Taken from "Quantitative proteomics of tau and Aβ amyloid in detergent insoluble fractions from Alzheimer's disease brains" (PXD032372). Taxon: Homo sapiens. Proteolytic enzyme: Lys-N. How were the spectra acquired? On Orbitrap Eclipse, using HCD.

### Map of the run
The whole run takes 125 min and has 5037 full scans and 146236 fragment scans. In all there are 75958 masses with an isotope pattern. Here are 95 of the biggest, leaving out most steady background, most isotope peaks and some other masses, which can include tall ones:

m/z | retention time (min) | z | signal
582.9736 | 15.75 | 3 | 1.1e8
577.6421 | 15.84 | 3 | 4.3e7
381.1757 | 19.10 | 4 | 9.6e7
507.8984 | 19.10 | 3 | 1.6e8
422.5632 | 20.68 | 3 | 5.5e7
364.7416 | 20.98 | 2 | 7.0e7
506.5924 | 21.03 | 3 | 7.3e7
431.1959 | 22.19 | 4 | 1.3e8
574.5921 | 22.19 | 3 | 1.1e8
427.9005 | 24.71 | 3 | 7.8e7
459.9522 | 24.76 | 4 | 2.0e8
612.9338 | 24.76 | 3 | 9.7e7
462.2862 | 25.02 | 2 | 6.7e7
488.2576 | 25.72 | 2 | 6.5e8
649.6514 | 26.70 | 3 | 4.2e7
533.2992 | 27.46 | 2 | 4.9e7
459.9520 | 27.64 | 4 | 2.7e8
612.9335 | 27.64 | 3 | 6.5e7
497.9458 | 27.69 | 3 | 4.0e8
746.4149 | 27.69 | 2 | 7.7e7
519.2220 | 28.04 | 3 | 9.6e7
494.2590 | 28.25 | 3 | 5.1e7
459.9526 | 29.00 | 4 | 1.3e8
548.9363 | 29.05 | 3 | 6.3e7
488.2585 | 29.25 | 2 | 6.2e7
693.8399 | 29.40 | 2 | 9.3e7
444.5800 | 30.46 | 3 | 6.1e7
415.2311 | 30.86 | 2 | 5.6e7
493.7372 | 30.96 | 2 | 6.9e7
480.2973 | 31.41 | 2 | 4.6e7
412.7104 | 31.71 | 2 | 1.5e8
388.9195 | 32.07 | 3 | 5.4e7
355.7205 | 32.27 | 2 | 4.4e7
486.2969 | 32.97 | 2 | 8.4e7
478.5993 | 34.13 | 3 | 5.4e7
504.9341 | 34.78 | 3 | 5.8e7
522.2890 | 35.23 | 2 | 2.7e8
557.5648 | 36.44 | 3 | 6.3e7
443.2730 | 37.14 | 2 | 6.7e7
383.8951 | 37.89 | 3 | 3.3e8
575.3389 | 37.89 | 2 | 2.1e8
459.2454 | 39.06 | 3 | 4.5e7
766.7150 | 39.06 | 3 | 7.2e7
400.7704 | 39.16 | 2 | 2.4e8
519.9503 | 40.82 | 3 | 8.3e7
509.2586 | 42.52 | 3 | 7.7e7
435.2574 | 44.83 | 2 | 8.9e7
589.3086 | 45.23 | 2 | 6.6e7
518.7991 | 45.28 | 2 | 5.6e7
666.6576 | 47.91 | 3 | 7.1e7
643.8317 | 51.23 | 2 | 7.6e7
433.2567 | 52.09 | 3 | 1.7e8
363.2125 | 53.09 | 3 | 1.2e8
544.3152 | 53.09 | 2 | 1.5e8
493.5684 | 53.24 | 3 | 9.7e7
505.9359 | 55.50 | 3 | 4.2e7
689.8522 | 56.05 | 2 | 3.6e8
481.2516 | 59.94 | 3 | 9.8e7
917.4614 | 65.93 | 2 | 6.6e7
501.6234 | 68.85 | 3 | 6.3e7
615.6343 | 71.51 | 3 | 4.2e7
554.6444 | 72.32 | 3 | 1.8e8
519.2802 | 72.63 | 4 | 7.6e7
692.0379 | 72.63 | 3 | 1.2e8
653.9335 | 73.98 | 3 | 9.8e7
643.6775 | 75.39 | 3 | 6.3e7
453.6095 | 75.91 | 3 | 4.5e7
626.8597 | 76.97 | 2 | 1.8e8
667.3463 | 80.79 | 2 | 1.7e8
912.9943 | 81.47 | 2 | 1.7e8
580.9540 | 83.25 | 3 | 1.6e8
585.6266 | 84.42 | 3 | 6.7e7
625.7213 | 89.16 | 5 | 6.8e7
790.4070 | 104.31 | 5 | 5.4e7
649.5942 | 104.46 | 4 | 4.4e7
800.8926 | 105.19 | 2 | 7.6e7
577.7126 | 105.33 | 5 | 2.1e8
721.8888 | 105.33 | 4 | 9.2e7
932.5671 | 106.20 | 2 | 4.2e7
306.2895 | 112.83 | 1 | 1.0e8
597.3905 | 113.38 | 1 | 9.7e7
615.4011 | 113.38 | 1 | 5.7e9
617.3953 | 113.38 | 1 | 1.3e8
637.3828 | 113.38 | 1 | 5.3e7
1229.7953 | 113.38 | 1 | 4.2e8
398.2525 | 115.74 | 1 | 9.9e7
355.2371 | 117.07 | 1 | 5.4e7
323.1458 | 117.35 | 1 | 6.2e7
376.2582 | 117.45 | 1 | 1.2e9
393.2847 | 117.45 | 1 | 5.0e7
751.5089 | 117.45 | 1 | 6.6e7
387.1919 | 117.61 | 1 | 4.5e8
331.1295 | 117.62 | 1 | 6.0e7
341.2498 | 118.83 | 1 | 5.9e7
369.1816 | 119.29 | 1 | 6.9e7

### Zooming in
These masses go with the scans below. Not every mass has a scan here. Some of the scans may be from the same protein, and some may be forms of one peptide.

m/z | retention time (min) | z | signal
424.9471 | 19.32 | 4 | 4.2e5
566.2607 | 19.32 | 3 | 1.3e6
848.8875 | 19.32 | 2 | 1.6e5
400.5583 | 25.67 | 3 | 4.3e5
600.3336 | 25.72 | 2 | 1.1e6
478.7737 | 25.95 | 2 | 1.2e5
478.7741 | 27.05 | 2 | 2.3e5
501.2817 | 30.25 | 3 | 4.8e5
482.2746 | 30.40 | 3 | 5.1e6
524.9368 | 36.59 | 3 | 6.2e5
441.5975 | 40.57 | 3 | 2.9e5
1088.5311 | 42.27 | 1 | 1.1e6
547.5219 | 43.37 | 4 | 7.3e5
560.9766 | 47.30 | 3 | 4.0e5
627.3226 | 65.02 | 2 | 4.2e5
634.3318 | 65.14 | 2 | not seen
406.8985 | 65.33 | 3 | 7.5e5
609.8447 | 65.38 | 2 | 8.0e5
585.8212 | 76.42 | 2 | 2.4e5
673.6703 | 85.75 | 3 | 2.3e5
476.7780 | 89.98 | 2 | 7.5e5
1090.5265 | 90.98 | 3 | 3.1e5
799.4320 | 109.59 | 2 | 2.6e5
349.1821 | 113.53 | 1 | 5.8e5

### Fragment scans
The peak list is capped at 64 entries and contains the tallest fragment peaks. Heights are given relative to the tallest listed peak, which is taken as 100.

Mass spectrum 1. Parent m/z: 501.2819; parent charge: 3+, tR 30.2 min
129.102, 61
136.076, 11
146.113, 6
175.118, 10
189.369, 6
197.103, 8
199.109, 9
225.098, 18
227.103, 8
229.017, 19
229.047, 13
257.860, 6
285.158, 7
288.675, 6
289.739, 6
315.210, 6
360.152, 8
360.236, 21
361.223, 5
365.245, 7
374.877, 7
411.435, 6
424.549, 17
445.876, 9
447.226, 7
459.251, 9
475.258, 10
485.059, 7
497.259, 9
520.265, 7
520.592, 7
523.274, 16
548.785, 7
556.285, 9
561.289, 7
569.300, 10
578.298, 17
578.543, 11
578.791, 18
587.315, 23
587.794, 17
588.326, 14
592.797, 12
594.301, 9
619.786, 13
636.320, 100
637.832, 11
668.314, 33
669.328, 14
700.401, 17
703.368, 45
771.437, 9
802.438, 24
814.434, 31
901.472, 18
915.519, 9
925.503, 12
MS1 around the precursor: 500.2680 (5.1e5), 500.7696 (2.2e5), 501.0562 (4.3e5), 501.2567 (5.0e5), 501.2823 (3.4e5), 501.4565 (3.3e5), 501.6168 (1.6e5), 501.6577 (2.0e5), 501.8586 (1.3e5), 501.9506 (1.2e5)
Identified fragments:
ion	m/z
y1	175.118
b6-H2O++	285.158
internal SGSQ	360.152
y2	360.236
b5	459.251
y3	475.258
b6-H2O	569.300
b6	587.315
y11++	637.832
b7	700.401
y5	703.368
y6	802.438
y7	915.519
Matches:
  KVSGSQIVDIDK[+57.0215]R: 0.70
From: Gamma-aminobutyric acid receptor-associated protein-like 2 (GABARAPL2, P60520), if the peptide is right

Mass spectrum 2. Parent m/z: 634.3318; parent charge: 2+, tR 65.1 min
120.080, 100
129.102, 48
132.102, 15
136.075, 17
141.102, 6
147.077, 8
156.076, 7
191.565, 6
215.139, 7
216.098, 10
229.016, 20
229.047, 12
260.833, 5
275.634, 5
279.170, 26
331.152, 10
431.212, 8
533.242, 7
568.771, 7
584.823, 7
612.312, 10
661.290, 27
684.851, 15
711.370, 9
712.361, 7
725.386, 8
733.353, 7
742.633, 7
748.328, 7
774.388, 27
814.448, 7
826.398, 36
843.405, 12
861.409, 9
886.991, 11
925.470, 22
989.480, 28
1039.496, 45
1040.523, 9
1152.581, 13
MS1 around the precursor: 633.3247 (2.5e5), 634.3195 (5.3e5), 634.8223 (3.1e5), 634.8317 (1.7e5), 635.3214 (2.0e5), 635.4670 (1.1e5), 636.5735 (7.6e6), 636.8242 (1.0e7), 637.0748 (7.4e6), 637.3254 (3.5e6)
Identified fragments:
ion	m/z
b7	711.370
b8	826.398
b9	925.470
b10	1039.496
b11	1152.581
Matches:
  KAEGPEVDVNLP: 0.90
From: Neuroblast differentiation-associated protein AHNAK (AHNAK, Q09666)

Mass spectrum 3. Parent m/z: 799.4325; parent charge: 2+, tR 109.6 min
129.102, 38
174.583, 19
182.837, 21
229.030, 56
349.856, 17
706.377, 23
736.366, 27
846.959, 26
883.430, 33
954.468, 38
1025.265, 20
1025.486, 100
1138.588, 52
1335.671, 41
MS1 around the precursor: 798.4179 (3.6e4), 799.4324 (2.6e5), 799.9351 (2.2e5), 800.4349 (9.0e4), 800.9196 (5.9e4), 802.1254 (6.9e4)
Identified fragments:
ion	m/z
b7	736.366
b8	883.430
b9	954.468
b11	1138.588
b13-H2O	1335.671
Matches:
  [+42.0106]-AALTAEHFAALQSLL: 0.90
From: COMM domain-containing protein 9 (COMMD9, Q9P000)

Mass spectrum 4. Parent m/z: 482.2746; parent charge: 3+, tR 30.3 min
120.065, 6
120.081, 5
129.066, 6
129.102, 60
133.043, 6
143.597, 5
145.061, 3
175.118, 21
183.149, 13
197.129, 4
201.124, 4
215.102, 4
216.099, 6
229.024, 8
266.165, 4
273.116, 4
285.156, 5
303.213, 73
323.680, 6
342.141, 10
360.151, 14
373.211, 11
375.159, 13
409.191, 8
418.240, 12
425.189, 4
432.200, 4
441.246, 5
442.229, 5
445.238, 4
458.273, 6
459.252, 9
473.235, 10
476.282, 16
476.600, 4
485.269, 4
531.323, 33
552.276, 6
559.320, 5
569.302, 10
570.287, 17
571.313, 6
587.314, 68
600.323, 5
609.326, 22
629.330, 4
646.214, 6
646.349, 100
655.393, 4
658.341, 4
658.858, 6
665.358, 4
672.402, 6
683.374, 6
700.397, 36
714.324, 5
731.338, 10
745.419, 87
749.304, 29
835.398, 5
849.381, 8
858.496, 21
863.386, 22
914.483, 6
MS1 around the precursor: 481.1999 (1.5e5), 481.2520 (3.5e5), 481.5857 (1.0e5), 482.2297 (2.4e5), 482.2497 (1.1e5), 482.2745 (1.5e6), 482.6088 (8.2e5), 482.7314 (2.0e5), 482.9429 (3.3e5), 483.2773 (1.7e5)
Identified fragments:
ion	m/z
y2-NH3++	143.597
internal SG	145.061
y1	175.118
internal VD	215.102
internal SQ	216.099
y4++	266.165
internal GSQ	273.116
b6-H2O++	285.156
y2	303.213
y5++	323.680
internal SGSQ	360.151
y6++	373.211
y3	418.240
b5-H2O	441.246
b5-NH3	442.229
b5	459.252
prec-NH3+++	476.600
y8-NH3++	485.269
y4	531.323
a6	559.320
b6-H2O	569.302
b6-NH3	570.287
b6	587.314
y11-H2O++	600.323
y11++	609.326
y5	646.349
y12++	658.858
a7	672.402
b7-NH3	683.374
b7	700.397
y6	745.419
y7	858.496
b9	914.483
Matches:
  KVSGSQIVDIDKR: 0.99
From: Gamma-aminobutyric acid receptor-associated protein-like 2 (GABARAPL2, P60520)

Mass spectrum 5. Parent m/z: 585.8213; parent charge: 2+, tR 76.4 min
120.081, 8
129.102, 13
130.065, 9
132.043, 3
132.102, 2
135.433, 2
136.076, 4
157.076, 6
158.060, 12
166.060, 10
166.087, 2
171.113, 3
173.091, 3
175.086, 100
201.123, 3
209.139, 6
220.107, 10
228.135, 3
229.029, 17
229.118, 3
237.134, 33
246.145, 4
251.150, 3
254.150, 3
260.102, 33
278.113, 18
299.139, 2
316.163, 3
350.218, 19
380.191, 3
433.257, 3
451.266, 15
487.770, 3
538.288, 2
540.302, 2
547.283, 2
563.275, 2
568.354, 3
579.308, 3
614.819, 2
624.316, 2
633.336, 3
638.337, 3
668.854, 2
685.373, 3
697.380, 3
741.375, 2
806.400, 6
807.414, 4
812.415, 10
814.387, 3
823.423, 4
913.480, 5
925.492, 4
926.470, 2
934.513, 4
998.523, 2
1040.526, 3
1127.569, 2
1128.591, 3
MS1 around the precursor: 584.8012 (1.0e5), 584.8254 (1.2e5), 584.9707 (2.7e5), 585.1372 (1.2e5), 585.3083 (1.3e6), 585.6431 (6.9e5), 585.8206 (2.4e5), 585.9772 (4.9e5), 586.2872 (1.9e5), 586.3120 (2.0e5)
Identified fragments:
ion	m/z
y1	132.102
y2-H2O	228.135
y2-NH3	229.118
y2	246.145
b5-H2O	451.266
b7	697.380
b8	812.415
b9	925.492
Matches:
  KVSGPDLDLNL: 0.90
From: Neuroblast differentiation-associated protein AHNAK (AHNAK, Q09666)

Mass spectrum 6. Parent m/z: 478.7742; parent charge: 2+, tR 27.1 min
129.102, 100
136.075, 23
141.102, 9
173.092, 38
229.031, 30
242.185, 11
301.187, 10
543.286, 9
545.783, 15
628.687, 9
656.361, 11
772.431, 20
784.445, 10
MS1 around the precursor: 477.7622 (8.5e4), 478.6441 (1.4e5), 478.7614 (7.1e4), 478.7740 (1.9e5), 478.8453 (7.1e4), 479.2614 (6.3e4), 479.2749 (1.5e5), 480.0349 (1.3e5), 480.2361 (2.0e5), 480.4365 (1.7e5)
Identified fragments:
ion	m/z
y2	173.092
b2	242.185
y3	301.187
b5	543.286
b6	656.361
b7	784.445
Matches:
  KLEGDLKGP: 0.50
  KIEGDLKGP: 0.50
I/L variants: identical fragment masses.
From: Neuroblast differentiation-associated protein AHNAK (AHNAK, Q09666)

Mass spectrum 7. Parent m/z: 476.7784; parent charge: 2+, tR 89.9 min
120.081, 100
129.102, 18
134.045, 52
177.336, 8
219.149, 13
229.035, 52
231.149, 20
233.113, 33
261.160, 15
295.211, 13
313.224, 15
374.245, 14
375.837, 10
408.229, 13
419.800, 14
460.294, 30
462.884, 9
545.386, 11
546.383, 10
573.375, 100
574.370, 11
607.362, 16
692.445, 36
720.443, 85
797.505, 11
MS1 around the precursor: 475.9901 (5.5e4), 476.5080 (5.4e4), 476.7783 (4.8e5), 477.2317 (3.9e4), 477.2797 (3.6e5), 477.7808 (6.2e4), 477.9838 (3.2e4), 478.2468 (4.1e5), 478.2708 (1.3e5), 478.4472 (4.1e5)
Identified fragments:
ion	m/z
imm F	120.081
y1	134.045
y2	233.113
internal IF	261.160
b3-H2O	295.211
b3	313.224
internal IFL	374.245
internal FLF	408.229
b4	460.294
b5	573.375
a6	692.445
b6	720.443
Matches:
  KAIFLFVD: 0.99
From: Gamma-aminobutyric acid receptor-associated protein-like 2 (GABARAPL2, P60520)

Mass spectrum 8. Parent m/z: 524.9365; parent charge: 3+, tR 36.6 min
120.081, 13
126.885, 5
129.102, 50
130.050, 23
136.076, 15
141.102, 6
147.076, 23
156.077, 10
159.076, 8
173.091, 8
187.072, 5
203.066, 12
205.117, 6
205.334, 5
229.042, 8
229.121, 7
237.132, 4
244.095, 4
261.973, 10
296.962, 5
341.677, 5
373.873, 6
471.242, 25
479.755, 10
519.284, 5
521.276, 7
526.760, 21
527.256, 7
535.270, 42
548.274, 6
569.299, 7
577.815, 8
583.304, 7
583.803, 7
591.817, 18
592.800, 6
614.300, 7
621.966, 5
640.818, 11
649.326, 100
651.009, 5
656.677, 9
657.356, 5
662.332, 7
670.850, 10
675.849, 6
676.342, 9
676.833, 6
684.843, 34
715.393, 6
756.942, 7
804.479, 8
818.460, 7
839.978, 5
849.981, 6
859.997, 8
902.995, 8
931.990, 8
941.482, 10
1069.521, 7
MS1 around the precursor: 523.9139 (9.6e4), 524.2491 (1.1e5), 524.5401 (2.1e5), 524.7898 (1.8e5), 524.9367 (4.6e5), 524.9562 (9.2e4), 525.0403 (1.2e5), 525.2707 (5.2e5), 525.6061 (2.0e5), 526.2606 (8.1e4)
Identified fragments:
ion	m/z
internal GE-CO	159.076
internal GE	187.072
y2	205.117
b8++	471.242
b9-NH3++	526.760
b9++	535.270
b10-NH3++	583.304
b10-NH3++ M+1	583.803
b10++	591.817
b11-NH3++	640.818
b11++	649.326
b12++	684.843
b8	941.482
Matches:
  KGERLNQDQLDAVS: 0.90
From: Caprin-1 (CAPRIN1, Q14444)

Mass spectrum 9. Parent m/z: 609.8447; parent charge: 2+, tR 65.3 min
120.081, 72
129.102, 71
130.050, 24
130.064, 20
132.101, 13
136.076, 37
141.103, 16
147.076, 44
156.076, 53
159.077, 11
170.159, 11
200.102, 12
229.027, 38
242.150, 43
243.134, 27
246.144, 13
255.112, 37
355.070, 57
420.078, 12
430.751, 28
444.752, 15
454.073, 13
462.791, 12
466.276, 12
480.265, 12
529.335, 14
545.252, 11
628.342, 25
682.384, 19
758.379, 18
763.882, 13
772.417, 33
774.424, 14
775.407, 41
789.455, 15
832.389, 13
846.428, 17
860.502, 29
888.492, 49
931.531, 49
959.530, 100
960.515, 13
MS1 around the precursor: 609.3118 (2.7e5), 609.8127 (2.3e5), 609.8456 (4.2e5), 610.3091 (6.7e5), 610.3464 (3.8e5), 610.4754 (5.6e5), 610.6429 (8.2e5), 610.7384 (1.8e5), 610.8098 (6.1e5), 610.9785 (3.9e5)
Identified fragments:
ion	m/z
imm F	120.081
y1	132.101
y2-H2O	242.150
y2-NH3	243.134
b7++	444.752
b8++	480.265
b5	628.342
b6-NH3	758.379
b6	775.407
a7	860.502
b7	888.492
a8	931.531
b8	959.530
Matches:
  KRDVEFLAQL: 0.99
From: Phosphatidylinositol 5-phosphate 4-kinase type-2 beta (PIP4K2B, P78356)

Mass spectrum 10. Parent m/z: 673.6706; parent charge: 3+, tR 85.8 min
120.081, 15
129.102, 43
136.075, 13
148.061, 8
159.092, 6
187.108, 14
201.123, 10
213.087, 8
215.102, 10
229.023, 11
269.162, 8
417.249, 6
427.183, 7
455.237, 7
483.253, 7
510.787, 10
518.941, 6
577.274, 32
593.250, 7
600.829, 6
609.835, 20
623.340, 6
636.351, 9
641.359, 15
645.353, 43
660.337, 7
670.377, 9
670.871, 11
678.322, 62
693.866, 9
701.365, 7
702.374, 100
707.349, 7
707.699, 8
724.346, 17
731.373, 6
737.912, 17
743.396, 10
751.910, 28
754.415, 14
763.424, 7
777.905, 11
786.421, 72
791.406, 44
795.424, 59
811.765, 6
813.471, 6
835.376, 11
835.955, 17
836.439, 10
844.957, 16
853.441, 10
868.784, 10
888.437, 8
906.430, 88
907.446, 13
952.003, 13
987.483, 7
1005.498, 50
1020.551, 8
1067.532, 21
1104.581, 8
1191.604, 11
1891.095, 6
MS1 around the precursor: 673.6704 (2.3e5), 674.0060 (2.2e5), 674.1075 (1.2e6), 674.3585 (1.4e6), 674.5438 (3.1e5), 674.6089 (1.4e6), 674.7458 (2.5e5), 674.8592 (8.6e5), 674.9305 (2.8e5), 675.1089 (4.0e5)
Identified fragments:
ion	m/z
imm W	159.092
y2	269.162
y3	455.237
b6-H2O	623.340
b6	641.359
y6	724.346
y7-NH3	835.376
b8	853.441
b10	1067.532
Matches:
  KVDINAPDVDVQGPDWHL picked at isotope +1: 0.90
From: Neuroblast differentiation-associated protein AHNAK (AHNAK, Q09666)

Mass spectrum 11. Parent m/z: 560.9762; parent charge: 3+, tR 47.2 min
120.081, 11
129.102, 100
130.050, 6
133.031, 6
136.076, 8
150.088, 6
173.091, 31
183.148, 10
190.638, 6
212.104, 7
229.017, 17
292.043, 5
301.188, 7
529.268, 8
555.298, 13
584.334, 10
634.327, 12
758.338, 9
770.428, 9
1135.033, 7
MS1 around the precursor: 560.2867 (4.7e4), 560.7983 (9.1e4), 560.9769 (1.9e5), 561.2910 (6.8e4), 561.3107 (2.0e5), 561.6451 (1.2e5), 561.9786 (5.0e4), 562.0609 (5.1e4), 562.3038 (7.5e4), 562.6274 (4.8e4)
Identified fragments:
ion	m/z
y2	173.091
y3	301.188
b5	529.268
prec-NH3+++	555.298
b12++	634.327
b7	770.428
Matches:
  KVEGDLKGPEVDIKGP: 0.45
  KVEGDLKGPEVDLKGP: 0.45
I/L variants: identical fragment masses.
From: Neuroblast differentiation-associated protein AHNAK (AHNAK, Q09666)

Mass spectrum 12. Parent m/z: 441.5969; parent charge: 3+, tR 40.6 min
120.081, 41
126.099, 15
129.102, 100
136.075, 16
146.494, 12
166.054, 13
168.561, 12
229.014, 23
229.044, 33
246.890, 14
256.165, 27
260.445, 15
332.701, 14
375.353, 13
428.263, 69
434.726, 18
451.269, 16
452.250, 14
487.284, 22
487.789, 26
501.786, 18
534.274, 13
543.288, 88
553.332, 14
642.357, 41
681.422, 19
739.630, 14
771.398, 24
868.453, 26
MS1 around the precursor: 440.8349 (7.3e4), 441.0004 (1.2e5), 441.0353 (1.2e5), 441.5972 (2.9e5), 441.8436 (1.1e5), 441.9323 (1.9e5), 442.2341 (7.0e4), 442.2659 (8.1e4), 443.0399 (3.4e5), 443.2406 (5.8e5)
Identified fragments:
ion	m/z
b6-NH3++	332.701
y4	428.263
y8++	434.726
y5	543.288
y6	642.357
b6	681.422
y7	771.398
y8	868.453
Matches:
  KVKVPEVDVRGP: 0.90
From: Neuroblast differentiation-associated protein AHNAK (AHNAK, Q09666)

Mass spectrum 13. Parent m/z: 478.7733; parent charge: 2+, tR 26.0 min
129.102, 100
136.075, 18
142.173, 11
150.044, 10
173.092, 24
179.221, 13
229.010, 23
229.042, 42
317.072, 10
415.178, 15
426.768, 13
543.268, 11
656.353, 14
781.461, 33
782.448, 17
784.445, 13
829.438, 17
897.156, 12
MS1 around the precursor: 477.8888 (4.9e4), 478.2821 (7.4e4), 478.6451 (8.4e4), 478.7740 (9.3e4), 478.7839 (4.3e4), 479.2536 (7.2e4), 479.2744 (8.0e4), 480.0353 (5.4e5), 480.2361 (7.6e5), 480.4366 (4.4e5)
Identified fragments:
ion	m/z
y2	173.092
b5	543.268
b6	656.353
b7	784.445
Matches:
  KLEGDLKGP: 0.45
  KIEGDLKGP: 0.45
I/L variants: identical fragment masses.
From: Neuroblast differentiation-associated protein AHNAK (AHNAK, Q09666)

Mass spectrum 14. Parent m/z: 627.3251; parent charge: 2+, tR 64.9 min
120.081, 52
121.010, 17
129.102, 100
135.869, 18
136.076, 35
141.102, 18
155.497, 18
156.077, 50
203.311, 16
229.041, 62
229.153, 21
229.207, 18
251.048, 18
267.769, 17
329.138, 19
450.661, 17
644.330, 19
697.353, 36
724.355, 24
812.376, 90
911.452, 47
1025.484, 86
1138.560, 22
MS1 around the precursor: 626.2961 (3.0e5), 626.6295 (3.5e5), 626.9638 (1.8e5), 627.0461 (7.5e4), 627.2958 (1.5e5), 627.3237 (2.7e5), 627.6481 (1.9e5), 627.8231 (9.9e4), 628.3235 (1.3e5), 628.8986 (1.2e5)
Identified fragments:
ion	m/z
y2	229.153
b7	697.353
b8	812.376
b9	911.452
b10	1025.484
b11	1138.560
Matches:
  KGEGPEVDVNLP: 0.90
From: Neuroblast differentiation-associated protein AHNAK (AHNAK, Q09666)

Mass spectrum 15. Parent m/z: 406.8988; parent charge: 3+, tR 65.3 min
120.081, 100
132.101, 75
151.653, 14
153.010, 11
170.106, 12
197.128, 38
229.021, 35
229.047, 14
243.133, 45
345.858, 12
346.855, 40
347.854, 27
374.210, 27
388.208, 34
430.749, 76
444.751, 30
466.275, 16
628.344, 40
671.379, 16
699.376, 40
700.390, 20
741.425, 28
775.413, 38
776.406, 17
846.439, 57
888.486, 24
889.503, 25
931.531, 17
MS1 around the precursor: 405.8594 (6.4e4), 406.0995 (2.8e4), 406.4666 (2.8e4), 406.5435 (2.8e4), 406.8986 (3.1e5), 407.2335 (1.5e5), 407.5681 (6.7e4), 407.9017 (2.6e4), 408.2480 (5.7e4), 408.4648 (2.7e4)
Same neutral mass as scan 9, in a different charge state and at about the same time. Recurring here: scan 9's b5, b6, b7, b7++ and y1.
Identified fragments:
ion	m/z
imm F	120.081
y1	132.101
y2-NH3	243.133
b6++	388.208
b7++	444.751
b5	628.344
b6	775.413
b7	888.486
Matches:
  KRDVEFLAQL: 0.90
From: Phosphatidylinositol 5-phosphate 4-kinase type-2 beta (PIP4K2B, P78356)

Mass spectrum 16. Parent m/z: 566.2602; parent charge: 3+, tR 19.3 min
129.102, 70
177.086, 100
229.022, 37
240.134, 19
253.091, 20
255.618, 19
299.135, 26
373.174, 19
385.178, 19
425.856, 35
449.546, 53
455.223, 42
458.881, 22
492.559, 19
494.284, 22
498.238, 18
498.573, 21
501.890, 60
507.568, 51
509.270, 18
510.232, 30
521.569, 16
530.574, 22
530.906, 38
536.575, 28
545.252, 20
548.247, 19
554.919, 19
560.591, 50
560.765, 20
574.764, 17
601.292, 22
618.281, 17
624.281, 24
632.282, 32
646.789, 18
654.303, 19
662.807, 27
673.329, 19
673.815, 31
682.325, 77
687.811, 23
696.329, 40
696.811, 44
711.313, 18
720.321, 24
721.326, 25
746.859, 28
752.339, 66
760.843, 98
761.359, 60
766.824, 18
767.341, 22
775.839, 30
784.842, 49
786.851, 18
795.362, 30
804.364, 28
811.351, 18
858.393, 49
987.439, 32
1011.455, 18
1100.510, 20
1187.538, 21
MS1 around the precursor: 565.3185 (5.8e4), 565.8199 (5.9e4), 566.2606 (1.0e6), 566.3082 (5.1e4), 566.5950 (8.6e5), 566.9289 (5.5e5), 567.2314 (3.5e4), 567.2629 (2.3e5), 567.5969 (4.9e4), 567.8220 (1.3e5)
Identified fragments:
ion	m/z
y2	177.086
b2-H2O	240.134
internal DH	253.091
b4++	255.618
b5++	299.135
b3	373.174
b4	510.232
internal RC[+57.0215]VE	545.252
prec-NH3+++	560.591
b10++	646.789
y11-NH3++	654.303
y11++	662.807
b11-NH3++	687.811
b11++	696.329
y12-H2O++	711.313
y12++	720.321
y6	721.326
b12-NH3++	752.339
b12++	760.843
y13-H2O++	775.839
y13++	784.842
b13-H2O++	795.362
b13++	804.364
y7	858.393
y8	987.439
y9	1100.510
y10	1187.538
Matches:
  KEDHSLEHRC[+57.0215]VESA: 0.99
From: Gamma-aminobutyric acid receptor-associated protein-like 2 (GABARAPL2, P60520)

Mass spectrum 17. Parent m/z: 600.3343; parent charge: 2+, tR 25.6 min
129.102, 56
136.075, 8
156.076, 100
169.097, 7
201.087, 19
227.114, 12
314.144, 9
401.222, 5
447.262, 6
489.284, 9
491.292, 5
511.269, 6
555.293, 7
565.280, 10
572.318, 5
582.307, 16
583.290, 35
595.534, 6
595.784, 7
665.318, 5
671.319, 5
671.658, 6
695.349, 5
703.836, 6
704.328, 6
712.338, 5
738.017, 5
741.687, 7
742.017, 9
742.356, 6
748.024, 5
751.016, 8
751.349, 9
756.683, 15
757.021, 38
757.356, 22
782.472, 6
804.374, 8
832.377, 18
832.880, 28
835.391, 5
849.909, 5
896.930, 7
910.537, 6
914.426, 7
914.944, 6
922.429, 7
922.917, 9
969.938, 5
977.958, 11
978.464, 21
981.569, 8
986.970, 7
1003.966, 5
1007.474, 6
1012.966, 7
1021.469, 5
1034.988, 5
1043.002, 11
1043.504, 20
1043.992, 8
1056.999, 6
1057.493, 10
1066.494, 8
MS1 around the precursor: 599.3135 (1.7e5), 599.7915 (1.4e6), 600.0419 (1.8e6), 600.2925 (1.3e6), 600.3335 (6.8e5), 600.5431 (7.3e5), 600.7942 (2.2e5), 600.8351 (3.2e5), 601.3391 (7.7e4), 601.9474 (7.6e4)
Identified fragments:
ion	m/z
y2-H2O	201.087
b8-NH3++	447.262
b9++	491.292
b7	782.472
b8	910.537
b9	981.569
Matches:
  KVKSPELQAEA: 0.90
From: Apolipoprotein A-II (APOA2, P02652)

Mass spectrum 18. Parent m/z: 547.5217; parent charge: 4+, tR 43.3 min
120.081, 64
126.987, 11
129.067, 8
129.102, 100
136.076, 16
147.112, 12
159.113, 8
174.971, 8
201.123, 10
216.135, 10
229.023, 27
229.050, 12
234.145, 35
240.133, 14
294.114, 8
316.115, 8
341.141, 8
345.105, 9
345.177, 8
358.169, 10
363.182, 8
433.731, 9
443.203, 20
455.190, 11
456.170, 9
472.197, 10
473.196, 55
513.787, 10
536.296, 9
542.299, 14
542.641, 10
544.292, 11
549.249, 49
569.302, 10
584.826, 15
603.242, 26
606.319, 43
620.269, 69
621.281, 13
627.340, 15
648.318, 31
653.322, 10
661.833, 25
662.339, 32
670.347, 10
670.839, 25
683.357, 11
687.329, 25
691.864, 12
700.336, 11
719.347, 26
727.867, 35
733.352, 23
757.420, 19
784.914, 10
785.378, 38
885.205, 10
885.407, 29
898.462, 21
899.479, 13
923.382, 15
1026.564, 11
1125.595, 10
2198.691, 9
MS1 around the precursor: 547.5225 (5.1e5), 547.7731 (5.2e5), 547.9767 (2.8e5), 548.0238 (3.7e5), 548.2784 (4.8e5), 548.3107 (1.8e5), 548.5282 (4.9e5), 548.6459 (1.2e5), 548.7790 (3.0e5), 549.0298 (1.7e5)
Identified fragments:
ion	m/z
imm F	120.081
y1-H2O	129.102
y1	147.112
a2	216.135
y2	234.145
internal GEE	316.115
b3-NH3	341.141
internal DND	345.105
y3-H2O	345.177
b3	358.169
y3	363.182
b4-H2O	455.190
b4-NH3	456.170
b4	473.196
y9++	513.787
y5	549.249
y10-NH3++	569.302
b5-NH3	603.242
y11++	606.319
b5	620.269
y6	648.318
y12-H2O++	661.833
y12-NH3++	662.339
y12++	670.839
y13-NH3++	719.347
y13++	727.867
b6	733.352
y7	785.378
y8	898.462
y9	1026.564
Matches:
  KDNDFLNEGQKLHVGEESK: 0.99
From: Phosphatidylinositol 5-phosphate 4-kinase type-2 beta (PIP4K2B, P78356)

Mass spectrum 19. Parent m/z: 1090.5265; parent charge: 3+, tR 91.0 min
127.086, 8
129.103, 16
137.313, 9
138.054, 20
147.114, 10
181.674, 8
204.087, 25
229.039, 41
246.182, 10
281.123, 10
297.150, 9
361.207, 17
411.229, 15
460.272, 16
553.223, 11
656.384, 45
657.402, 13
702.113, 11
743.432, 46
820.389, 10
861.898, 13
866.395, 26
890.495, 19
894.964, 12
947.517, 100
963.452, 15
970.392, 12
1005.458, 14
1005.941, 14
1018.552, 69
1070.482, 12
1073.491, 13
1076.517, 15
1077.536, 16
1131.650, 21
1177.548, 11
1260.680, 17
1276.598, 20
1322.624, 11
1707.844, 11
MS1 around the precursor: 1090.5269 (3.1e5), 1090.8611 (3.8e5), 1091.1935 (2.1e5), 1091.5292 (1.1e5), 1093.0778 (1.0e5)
Identified fragments:
ion	m/z
y1-H2O	129.103
y1	147.114
y2	246.182
b3-NH3	297.150
y3	361.207
b4	411.229
y4	460.272
internal PPGGDE	553.223
y7	743.432
b17++	861.898
b9	866.395
y8	890.495
y9	947.517
b10	963.452
b20++	1005.458
y10	1018.552
b11	1076.517
y11	1131.650
y12	1260.680
b13	1276.598
Matches:
  KNAPPGGDEPLAETESESEAELAGFSPVVDVK: 0.99
From: Reticulophagy regulator 2 (RETREG2, Q8NC44)

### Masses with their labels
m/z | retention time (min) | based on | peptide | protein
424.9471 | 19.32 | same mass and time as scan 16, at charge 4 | KEDHSLEHRC[+57.0215]VESA | GABARAPL2
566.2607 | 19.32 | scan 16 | KEDHSLEHRC[+57.0215]VESA | GABARAPL2
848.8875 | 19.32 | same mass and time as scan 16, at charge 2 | KEDHSLEHRC[+57.0215]VESA | GABARAPL2
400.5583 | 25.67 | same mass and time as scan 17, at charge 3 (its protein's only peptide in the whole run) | KVKSPELQAEA | APOA2 (rests on one peptide)
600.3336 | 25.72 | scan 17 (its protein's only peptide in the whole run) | KVKSPELQAEA | APOA2 (rests on one peptide)
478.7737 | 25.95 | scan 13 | KLEGDLKGP (I or L uncertain) | AHNAK
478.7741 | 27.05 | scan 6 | KLEGDLKGP (I or L uncertain) | AHNAK
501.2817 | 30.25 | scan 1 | KVSGSQIVDIDK[+57.0215]R (uncertain) | GABARAPL2, if the peptide is right
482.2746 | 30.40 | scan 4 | KVSGSQIVDIDKR | GABARAPL2
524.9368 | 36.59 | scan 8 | KGERLNQDQLDAVS | CAPRIN1
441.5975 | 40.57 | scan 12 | KVKVPEVDVRGP | AHNAK
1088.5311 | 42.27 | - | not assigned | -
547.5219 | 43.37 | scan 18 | KDNDFLNEGQKLHVGEESK | PIP4K2B
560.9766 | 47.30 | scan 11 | KVEGDLKGPEVDIKGP (I or L uncertain) | AHNAK
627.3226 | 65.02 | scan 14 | KGEGPEVDVNLP | AHNAK
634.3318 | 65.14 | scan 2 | KAEGPEVDVNLP | AHNAK
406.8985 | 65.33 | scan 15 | KRDVEFLAQL | PIP4K2B
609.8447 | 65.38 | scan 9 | KRDVEFLAQL | PIP4K2B
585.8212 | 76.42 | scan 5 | KVSGPDLDLNL | AHNAK
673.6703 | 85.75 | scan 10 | KVDINAPDVDVQGPDWHL picked at isotope +1 | AHNAK
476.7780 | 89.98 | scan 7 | KAIFLFVD | GABARAPL2
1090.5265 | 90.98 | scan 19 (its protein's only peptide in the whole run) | KNAPPGGDEPLAETESESEAELAGFSPVVDVK | RETREG2 (rests on one peptide)
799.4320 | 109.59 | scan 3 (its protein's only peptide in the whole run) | [+42.0106]-AALTAEHFAALQSLL | COMMD9 (rests on one peptide)
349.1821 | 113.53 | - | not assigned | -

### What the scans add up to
- Scans 2, 5, 6, 10, 11, 12, 13 and 14: 7 peptides of Neuroblast differentiation-associated protein AHNAK (AHNAK, Q09666). These scans cover residues 597-608, 763-774, 970-978, 1140-1151, 2603-2618, 3131-3148 and 5296-5306 of its 5890 residues.
- Scans 4, 7 and 16: 3 peptides of Gamma-aminobutyric acid receptor-associated protein-like 2 (GABARAPL2, P60520). These scans cover residues 6-19, 35-47 and 74-81 of its 117 residues. Scan 1 may belong here too.
- Scans 9, 15 and 18: 2 peptides of Phosphatidylinositol 5-phosphate 4-kinase type-2 beta (PIP4K2B, P78356). These scans cover residues 239-257 and 265-274 of its 416 residues.